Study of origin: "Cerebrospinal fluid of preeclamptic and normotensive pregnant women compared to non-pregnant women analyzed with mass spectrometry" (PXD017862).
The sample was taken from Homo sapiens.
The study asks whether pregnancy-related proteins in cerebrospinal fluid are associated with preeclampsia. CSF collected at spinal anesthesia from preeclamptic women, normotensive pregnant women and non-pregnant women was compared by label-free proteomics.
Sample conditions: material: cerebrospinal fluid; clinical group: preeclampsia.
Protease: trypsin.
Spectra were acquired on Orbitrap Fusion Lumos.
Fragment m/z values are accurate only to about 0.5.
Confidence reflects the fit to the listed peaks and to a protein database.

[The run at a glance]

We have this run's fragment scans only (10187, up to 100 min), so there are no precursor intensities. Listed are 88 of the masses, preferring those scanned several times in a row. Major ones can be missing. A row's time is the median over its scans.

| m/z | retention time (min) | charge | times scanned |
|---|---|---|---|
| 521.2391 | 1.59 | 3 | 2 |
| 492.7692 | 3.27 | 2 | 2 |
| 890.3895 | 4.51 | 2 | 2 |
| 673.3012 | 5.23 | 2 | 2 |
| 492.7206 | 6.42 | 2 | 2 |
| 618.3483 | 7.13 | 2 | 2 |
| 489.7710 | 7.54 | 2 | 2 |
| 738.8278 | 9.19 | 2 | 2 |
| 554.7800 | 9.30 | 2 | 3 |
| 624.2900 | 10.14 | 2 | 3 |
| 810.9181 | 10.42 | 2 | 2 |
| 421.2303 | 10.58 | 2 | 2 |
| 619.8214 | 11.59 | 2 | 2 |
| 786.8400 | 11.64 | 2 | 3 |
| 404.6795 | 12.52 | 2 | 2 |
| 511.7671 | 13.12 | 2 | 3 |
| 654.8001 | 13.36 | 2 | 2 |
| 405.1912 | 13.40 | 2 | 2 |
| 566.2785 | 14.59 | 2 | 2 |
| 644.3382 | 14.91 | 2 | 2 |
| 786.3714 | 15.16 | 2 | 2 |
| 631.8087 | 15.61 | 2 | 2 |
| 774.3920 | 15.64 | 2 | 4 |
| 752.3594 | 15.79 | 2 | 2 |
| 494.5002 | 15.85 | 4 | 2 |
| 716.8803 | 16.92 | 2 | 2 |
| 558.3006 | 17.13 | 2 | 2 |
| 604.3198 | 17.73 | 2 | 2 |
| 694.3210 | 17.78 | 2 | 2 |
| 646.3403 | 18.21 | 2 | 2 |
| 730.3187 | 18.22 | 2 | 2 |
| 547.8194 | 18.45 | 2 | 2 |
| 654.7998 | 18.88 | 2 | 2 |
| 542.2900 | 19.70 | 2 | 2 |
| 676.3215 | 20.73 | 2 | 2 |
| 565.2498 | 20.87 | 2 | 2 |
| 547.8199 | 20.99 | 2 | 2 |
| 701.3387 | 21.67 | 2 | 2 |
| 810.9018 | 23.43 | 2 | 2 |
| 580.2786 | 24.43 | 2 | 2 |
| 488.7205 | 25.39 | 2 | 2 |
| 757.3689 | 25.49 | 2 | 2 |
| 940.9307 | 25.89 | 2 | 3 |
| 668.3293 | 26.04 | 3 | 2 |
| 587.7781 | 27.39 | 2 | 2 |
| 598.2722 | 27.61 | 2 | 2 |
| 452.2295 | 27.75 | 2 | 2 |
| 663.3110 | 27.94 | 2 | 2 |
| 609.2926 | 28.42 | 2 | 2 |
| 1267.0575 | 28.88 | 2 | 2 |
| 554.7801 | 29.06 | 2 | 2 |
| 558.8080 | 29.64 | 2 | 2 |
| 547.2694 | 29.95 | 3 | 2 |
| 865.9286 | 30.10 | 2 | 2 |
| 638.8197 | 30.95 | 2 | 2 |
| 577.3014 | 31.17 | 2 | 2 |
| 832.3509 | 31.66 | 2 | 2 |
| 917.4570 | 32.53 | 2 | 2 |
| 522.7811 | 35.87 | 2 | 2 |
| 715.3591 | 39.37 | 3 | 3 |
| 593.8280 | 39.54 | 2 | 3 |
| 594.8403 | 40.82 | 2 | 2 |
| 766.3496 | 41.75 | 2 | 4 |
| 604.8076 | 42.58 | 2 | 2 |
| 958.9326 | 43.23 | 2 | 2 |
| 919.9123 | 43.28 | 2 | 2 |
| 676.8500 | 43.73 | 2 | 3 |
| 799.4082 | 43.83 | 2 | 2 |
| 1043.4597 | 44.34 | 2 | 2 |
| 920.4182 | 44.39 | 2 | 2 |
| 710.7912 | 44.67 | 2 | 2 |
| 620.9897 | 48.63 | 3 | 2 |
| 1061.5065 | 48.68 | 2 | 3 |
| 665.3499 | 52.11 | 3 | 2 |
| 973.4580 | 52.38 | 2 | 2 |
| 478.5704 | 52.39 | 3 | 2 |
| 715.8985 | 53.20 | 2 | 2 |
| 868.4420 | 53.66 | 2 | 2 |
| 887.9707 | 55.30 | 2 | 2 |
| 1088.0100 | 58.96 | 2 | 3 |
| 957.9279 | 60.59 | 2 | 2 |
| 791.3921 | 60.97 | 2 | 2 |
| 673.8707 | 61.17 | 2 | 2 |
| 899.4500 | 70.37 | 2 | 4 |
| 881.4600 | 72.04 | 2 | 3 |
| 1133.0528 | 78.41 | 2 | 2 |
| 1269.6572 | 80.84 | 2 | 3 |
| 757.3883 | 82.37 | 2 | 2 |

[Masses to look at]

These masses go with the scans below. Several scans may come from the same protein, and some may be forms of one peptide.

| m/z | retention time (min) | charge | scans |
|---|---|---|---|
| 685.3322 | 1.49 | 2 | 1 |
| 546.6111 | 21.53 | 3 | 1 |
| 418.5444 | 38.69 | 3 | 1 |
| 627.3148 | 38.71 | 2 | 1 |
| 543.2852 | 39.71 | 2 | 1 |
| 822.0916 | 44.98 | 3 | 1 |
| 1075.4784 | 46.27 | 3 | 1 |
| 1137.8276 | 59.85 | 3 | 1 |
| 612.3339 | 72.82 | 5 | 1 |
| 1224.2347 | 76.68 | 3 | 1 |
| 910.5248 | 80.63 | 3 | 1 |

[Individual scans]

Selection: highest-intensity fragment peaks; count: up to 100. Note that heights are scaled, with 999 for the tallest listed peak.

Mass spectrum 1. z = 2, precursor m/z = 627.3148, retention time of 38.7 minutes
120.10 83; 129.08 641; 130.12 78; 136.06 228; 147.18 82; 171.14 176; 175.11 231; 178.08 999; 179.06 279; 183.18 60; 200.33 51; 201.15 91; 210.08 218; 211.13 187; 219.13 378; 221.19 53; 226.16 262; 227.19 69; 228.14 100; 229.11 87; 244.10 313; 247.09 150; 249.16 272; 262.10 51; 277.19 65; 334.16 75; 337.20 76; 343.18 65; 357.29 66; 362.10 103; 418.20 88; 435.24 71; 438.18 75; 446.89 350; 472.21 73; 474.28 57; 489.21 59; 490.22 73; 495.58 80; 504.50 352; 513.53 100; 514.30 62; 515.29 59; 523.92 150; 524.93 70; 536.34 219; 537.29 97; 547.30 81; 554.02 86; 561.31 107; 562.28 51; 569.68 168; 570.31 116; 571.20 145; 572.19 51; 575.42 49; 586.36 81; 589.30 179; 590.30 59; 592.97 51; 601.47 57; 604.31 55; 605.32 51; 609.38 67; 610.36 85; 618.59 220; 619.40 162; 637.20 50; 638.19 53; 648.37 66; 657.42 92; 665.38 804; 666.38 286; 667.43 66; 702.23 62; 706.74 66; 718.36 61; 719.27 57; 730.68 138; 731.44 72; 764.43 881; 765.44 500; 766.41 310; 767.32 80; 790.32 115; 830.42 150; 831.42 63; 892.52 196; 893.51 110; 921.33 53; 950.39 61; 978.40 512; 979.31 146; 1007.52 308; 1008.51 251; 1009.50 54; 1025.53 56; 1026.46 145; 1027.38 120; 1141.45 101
Assignments:
175.11,y1
435.24,y3
536.34,y4
665.38,y5
764.43,y6
892.52,y7
446.89,y7(2+)
1007.52,y8
504.50,y8(2+)
247.09,b2
362.10,b3
490.22,b4
589.30,b5
718.36,b6
418.20,y3-17
648.37,y5-17
472.21,b4-18
571.20,b5-18
219.13,a2
334.16,a3
618.59,precursor-18(2+)
120.10,immonium F
537.29,y4 iso1
590.30,b5 iso1
666.38,y5 iso1
765.44,y6 iso1
893.51,y7 iso1
1008.51,y8 iso1
Possible peptides:
* DMDKVETFLR 99%
From: Chorionic somatomammotropin hormone 1 (CSH1, P0DML2) (or a close relative)

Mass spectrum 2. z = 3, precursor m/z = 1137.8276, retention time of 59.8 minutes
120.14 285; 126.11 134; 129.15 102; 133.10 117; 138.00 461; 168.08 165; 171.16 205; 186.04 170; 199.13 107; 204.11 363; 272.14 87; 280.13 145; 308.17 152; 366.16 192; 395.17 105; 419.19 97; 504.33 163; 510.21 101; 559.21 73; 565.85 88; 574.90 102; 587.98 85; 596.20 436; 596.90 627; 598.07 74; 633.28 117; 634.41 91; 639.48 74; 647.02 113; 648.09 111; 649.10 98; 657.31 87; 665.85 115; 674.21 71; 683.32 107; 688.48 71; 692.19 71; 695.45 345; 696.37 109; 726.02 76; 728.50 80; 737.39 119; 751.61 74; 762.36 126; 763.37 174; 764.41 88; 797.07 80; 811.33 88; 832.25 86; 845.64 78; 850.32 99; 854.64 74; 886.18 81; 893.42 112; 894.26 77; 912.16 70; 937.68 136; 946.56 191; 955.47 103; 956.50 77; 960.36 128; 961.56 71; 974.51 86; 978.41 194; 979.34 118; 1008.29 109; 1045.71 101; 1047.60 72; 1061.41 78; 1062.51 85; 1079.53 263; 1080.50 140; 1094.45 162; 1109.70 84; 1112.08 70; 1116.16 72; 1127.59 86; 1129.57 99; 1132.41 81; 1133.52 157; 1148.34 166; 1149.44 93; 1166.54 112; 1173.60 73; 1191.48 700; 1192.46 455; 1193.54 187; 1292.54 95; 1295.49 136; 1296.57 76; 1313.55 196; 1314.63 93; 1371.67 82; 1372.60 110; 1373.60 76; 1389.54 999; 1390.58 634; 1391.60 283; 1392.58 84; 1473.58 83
Assignments:
138.00,y2(2+)
633.28,y5
762.36,y6
893.42,y7
1094.45,y9
1191.48,y10
596.20,y10(2+)
1292.54,y11
647.02,y11(2+)
1389.54,y12
695.45,y12(2+)
763.37,b6
850.32,b7
978.41,b8
1079.53,b9
1166.54,b10
1313.55,b11
657.31,b11(2+)
1473.58,b12
737.39,b12(2+)
854.64,b14(2+)
912.16,b15(2+)
955.47,b16(2+)
1173.60,y10-18
1372.60,y12-17
960.36,b8-18
1061.41,b9-18
946.56,b16-18(2+)
504.33,y4 or y8(2+)
120.14,immonium F
764.41,b6 iso1
894.26,y7 iso1
979.34,b8 iso1
1080.50,b9 iso1
1192.46,y10 iso1
1314.63,b11 iso1
1390.58,y12 iso1
Possible peptides:
* YSFLHDSQTSFC(cam)FSDSIPTPSNMEETQQK 99%
From: Chorionic somatomammotropin hormone 1 (CSH1, P0DML2) (or a close relative)

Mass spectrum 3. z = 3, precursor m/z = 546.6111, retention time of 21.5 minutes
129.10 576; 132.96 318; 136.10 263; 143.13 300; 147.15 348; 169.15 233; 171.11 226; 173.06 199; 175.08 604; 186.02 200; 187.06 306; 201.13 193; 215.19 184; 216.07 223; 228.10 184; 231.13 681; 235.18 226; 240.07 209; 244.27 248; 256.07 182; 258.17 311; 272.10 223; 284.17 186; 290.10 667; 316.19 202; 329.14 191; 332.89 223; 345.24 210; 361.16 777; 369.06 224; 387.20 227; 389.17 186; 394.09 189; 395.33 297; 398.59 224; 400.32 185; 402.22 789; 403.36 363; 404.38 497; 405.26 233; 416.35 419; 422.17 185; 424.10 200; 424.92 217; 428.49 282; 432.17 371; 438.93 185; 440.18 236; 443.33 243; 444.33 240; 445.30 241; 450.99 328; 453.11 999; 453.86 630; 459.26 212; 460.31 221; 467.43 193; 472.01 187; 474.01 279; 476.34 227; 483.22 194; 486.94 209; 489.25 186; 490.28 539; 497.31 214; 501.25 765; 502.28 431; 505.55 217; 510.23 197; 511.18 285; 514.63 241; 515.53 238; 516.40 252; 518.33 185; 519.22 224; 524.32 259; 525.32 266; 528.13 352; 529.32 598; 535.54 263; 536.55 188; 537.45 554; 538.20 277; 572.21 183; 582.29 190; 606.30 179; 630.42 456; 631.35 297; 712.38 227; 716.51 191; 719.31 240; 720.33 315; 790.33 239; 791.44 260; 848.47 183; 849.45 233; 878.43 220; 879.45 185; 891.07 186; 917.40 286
Assignments:
175.08,y1
345.24,y3
402.22,y4
501.25,y5
630.42,y6
790.33,y7
186.02,b2
422.17,b4
606.30,b6
720.33,b7
361.16,b7(2+)
848.47,b8
424.92,b8(2+)
Possible peptides:
* GQVHIANQC(cam)EVGGLR 99%
From: Chordin (CHRD, Q9H2X0)

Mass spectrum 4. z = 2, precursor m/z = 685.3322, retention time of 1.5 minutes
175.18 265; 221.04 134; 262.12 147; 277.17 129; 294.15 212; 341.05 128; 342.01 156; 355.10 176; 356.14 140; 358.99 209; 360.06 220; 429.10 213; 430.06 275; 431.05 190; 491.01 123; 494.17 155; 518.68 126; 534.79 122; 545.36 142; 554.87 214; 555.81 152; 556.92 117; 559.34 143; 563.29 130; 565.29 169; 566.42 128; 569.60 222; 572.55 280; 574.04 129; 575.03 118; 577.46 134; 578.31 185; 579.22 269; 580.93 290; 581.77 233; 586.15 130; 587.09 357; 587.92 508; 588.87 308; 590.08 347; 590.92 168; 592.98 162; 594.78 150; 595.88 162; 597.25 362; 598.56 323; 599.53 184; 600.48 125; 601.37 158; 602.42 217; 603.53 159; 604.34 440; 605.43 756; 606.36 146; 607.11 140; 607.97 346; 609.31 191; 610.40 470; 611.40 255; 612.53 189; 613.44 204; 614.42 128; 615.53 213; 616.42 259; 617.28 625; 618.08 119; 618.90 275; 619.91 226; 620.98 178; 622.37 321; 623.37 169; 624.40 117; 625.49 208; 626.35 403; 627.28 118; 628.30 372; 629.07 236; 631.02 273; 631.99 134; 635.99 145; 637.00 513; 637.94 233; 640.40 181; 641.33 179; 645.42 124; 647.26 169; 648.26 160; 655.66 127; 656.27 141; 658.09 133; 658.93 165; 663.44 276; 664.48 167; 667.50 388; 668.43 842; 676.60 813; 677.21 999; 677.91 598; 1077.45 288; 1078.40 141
Assignments:
175.18,y1
262.12,y2
647.26,y5
617.28,y10(2+)
294.15,b2
494.17,b4
598.56,b10(2+)
277.17,b2-17
578.31,b5-17
676.60,precursor-18(2+)
677.21,precursor-17(2+)
Possible peptides:
* HRAETQEQQSR 99%
From: G-protein coupled receptor 37-like 1 (GPR37L1, O60883)

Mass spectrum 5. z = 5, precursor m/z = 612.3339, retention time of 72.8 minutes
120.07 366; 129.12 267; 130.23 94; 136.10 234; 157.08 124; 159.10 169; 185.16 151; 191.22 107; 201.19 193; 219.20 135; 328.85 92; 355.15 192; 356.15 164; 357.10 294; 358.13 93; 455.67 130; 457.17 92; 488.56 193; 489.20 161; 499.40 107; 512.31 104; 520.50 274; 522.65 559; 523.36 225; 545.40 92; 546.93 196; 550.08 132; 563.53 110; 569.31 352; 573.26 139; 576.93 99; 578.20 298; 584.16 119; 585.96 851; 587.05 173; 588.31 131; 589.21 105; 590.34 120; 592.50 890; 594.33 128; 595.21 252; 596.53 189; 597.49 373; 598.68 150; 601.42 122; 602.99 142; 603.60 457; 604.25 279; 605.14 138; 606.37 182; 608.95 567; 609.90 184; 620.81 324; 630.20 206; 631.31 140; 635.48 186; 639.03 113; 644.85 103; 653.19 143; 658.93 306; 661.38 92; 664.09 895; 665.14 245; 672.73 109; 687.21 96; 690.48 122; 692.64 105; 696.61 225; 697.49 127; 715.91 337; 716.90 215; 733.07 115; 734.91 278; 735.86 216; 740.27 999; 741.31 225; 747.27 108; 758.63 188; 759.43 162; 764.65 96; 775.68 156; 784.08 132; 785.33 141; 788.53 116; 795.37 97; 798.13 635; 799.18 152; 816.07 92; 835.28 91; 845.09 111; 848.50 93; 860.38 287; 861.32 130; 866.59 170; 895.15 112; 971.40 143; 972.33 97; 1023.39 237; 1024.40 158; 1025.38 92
Assignments:
499.40,y4
585.96,y10(2+)
664.09,y12(2+)
658.93,y17(3+)
569.31,b5
328.85,b6(2+)
785.33,b7
971.40,b9
798.13,b14(2+)
866.59,b15(2+)
895.15,b16(2+)
608.95,precursor-18(5+)
972.33,b9 iso1
Possible peptides:
* TPDRVSEADIQRLLHGVMEQLGIARPR 99%
From: Neuroendocrine protein 7B2 (SCG5, P05408)

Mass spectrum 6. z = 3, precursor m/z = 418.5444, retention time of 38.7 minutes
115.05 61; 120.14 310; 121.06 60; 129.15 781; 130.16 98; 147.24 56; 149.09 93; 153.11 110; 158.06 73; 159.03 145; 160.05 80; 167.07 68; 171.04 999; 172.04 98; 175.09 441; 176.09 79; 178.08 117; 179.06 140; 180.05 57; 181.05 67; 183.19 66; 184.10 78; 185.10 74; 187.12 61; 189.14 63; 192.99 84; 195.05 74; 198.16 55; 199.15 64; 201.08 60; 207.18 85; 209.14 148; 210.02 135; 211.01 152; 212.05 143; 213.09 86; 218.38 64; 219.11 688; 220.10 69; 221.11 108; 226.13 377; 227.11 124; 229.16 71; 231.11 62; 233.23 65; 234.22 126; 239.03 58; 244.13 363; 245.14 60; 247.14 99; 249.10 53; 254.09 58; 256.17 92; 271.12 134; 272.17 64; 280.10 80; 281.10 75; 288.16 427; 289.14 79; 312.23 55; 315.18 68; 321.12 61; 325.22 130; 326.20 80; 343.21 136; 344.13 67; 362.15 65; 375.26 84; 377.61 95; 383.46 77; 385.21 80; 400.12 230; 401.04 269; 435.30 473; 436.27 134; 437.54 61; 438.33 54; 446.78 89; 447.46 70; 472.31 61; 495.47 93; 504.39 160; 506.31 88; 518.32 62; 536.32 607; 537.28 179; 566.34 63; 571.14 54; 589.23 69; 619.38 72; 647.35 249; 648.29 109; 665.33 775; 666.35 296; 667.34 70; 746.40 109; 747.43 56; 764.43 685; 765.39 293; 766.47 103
Same neutral mass as scan 1, at another charge and at about the same time. The peaks in common include that scan's b5, y1, y3, y4, y5, y6, y7(2+) and y8(2+).
Assignments:
175.09,y1
288.16,y2
435.30,y3
536.32,y4
665.33,y5
764.43,y6
446.78,y7(2+)
504.39,y8(2+)
247.14,b2
362.15,b3
589.23,b5
158.06,y1-17
271.12,y2-17
518.32,y4-18
219.11,a2
120.14,immonium F
436.27,y3 iso1
537.28,y4 iso1
666.35,y5 iso1
765.39,y6 iso1
Possible peptides:
* DMDKVETFLR 99%
From: Chorionic somatomammotropin hormone 1 (CSH1, P0DML2) (or a close relative)

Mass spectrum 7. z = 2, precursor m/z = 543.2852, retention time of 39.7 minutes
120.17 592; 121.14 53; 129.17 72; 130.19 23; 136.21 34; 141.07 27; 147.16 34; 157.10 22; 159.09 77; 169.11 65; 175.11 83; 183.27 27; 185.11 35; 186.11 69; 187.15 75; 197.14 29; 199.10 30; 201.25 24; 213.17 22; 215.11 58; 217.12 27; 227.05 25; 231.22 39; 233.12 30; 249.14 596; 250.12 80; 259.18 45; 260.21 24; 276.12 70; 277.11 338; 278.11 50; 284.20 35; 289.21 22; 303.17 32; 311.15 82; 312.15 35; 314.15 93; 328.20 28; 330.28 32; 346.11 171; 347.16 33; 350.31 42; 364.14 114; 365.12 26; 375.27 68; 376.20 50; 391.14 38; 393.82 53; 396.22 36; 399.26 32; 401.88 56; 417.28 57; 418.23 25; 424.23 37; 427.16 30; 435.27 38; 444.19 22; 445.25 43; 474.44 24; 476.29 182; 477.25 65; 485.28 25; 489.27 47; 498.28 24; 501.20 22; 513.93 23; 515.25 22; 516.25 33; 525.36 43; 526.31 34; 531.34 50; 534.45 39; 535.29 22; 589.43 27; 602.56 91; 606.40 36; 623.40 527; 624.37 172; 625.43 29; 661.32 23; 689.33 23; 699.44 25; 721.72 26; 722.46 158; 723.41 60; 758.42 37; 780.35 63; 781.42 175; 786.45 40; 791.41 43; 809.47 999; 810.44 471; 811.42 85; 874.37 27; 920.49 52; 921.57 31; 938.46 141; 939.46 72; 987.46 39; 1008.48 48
Assignments:
175.11,y1
276.12,y2
375.27,y3
476.29,y4
623.40,y5
722.46,y6
809.47,y7
938.46,y8
277.11,b2
364.14,b3
157.10,y1-18
791.41,y7-18
920.49,y8-18
346.11,b3-18
445.25,b4-18
249.14,a2
365.12,b3 iso1
477.25,y4 iso1
624.37,y5 iso1
723.41,y6 iso1
939.46,y8 iso1
Possible peptides:
* FQ(deam)SVFTVTR 90%
From: Complement C1q subcomponent subunit C (C1QC, P02747)

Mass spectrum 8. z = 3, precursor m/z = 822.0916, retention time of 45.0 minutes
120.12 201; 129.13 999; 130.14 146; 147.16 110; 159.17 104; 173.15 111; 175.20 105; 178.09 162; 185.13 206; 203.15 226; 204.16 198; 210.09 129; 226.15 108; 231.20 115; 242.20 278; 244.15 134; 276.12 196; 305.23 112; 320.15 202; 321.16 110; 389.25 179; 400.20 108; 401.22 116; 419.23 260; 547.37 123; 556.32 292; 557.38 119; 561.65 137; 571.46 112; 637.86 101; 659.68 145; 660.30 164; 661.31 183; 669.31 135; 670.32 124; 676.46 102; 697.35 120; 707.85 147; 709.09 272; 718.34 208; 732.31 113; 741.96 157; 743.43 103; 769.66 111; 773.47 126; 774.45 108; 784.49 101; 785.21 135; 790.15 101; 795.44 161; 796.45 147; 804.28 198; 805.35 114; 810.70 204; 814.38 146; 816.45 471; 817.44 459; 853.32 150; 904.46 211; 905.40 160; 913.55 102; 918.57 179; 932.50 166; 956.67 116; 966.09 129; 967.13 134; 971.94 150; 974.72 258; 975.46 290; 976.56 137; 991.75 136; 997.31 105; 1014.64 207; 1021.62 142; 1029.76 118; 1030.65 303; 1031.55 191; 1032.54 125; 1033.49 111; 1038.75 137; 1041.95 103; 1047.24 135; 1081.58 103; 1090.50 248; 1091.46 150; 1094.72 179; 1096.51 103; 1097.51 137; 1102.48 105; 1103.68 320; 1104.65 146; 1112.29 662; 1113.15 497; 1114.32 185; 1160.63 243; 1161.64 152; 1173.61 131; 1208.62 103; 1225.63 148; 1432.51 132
Assignments:
147.16,y1
204.16,y2
305.23,y3
419.23,y4
556.32,y5
669.31,y6
816.45,y7
1031.55,y9
1160.63,y10
795.44,y14(2+)
974.72,y17(2+)
1038.75,y18(2+)
1112.29,y19(2+)
242.20,b2
389.25,b3
129.13,y1-18
401.22,y4-18
743.43,b6-17
1173.61,b10-18
120.12,immonium F
159.17,immonium W
557.38,y5 iso1
1032.54,y9 iso1
1161.64,y10 iso1
Possible peptides:
* LKFQGWDKTSLENTFIHNTGK 99%
From: Receptor-type tyrosine-protein phosphatase zeta (PTPRZ1, P23471)

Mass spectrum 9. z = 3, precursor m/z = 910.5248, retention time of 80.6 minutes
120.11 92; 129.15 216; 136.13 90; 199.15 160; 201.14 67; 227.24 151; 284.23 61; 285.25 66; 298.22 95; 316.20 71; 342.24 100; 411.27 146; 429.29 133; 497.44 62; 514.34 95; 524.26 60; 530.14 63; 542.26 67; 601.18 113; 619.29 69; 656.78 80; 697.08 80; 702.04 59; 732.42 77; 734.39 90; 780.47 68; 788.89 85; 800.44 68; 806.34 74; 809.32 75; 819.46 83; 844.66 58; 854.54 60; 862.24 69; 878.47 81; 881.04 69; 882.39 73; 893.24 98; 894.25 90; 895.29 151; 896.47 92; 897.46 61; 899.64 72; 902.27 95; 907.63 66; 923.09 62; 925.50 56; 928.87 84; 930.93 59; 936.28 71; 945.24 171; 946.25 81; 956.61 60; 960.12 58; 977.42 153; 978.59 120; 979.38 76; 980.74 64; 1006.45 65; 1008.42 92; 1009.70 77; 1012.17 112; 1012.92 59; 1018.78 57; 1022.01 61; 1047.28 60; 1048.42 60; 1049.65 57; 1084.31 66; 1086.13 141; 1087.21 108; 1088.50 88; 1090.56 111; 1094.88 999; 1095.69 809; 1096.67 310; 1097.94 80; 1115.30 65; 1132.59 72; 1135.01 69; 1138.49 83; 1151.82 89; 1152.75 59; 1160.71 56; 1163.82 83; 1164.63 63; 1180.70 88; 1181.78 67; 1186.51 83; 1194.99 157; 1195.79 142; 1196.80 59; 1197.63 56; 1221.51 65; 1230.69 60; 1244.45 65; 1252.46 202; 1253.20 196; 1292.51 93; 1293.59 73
Assignments:
619.29,y5
732.42,y6
1008.42,y8
945.24,y16(2+)
1094.88,y19(2+)
1194.99,y21(2+)
1252.46,y22(2+)
227.24,b2
342.24,b3
429.29,b4
542.26,b5
1292.51,b23(2+)
129.15,y1-18
316.20,y2-17
878.47,y7-17
411.27,b4-18
524.26,b5-18
199.15,a2
514.34,y4-18 or a5
136.13,immonium Y
Possible peptides:
* LLDSLPSDTRLVLLNAIYLSAKWK 99%
From: Plasma protease C1 inhibitor (SERPING1, P05155)

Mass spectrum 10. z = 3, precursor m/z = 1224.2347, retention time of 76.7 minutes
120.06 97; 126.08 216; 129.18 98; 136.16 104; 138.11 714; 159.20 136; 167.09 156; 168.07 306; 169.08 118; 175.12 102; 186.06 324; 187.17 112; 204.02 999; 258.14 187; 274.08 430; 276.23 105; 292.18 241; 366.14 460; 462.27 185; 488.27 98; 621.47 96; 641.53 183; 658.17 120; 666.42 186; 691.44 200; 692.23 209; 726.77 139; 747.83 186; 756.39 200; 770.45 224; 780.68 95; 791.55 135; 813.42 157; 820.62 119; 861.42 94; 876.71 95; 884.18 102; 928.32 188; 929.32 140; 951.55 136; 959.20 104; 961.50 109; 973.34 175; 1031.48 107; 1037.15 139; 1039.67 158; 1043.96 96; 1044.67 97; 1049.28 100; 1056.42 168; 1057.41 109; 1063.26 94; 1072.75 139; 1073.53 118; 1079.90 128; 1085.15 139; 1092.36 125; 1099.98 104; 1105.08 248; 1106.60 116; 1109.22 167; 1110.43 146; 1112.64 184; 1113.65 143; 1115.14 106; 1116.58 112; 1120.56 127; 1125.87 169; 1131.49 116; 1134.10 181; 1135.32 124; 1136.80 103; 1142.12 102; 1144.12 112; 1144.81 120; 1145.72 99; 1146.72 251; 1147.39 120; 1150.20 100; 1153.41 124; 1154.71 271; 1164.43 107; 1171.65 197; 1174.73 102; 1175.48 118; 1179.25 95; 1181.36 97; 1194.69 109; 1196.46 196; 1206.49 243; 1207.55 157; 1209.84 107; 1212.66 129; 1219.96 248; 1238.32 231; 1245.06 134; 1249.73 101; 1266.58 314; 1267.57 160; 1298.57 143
Assignments:
276.23,y2
462.27,y4
666.42,y6
813.42,y7
928.32,y8
1056.42,y9
1266.58,y11
692.23,b6
1153.41,b10
770.45,b14(2+)
876.71,b16(2+)
258.14,b2 or y2-18
951.55,b8 or y16-18(2+)
120.06,immonium F
136.16,immonium Y
159.20,immonium W
929.32,y8 iso1
1057.41,y9 iso1
1267.57,y11 iso1
Possible peptides:
* AWPTHVVC(cam)SDSGLEVLYQSC(cam)DPLQDFGFSVEK 99%
From: Lymphocyte antigen 86 (LY86, O95711)

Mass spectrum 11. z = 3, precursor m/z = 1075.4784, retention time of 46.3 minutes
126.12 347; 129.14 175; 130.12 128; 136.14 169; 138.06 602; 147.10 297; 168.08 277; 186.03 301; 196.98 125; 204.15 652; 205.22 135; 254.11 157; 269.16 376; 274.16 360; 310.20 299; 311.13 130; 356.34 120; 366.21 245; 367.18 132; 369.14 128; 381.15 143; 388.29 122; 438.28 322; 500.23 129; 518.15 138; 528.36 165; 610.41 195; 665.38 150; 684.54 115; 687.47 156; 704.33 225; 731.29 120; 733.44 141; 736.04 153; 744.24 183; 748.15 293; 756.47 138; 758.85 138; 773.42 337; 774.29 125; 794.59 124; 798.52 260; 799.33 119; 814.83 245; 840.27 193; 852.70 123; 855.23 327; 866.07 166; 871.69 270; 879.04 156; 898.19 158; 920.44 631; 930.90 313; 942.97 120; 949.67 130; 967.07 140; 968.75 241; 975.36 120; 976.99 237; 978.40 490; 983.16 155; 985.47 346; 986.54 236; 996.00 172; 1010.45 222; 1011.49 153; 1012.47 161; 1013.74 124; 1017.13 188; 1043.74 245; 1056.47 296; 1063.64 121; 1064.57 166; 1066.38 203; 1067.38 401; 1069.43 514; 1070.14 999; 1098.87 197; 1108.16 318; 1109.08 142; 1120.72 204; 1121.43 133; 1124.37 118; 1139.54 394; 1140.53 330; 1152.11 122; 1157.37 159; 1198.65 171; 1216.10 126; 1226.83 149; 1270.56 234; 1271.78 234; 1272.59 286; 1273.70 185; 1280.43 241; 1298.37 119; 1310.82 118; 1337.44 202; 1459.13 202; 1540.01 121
Assignments:
147.10,y1
310.20,y2
381.15,y3
438.28,y4
665.38,y6
1010.45,y9
1139.54,y10
1270.56,y11
704.33,y12(2+)
798.52,y14(2+)
855.23,y15(2+)
976.99,y17(2+)
1120.72,y20(2+)
1226.83,y22(2+)
254.11,b2
369.14,b3
610.41,b5
773.42,b6
985.47,b8
1056.47,b9
1272.59,b11
758.85,b13(2+)
866.07,b15(2+)
978.40,b17(2+)
1043.74,b18(2+)
1108.16,b19(2+)
1216.10,b21(2+)
1337.44,b23(2+)
1540.01,b27(2+)
129.14,a1 or y1-18
1069.43,precursor-18(3+)
136.14,immonium Y
774.29,b6 iso1
986.54,b8 iso1
1011.49,y9 iso1
1140.53,y10 iso1
1273.70,b11 iso1
Possible peptides:
* RPDIQYPDATDEDITSHMESEELNGAYK 99%
From: Osteopontin (SPP1, P10451)

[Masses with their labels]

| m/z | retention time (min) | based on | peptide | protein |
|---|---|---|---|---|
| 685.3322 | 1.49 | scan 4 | HRAETQEQQSR | GPR37L1 |
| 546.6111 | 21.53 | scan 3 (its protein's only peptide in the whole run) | GQVHIANQC(cam)EVGGLR | CHRD (rests on one peptide) |
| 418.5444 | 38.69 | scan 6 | DMDKVETFLR | CSH1 (or a close relative) |
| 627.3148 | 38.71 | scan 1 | DMDKVETFLR | CSH1 (or a close relative) |
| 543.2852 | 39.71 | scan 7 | FQ(deam)SVFTVTR | C1QC |
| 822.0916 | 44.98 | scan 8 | LKFQGWDKTSLENTFIHNTGK | PTPRZ1 |
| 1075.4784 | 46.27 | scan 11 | RPDIQYPDATDEDITSHMESEELNGAYK | SPP1 |
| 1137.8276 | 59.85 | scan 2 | YSFLHDSQTSFC(cam)FSDSIPTPSNMEETQQK | CSH1 (or a close relative) |
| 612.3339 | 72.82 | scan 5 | TPDRVSEADIQRLLHGVMEQLGIARPR | SCG5 |
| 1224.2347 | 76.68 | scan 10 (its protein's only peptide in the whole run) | AWPTHVVC(cam)SDSGLEVLYQSC(cam)DPLQDFGFSVEK | LY86 (rests on one peptide) |
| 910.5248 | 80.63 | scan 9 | LLDSLPSDTRLVLLNAIYLSAKWK | SERPING1 |

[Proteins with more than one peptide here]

- Scans 1, 2 and 6: 2 peptides of Chorionic somatomammotropin hormone 1 (CSH1, P0DML2). These scans cover residues 68-96 and 195-204 of its 217 residues. Each could also come from a close relative.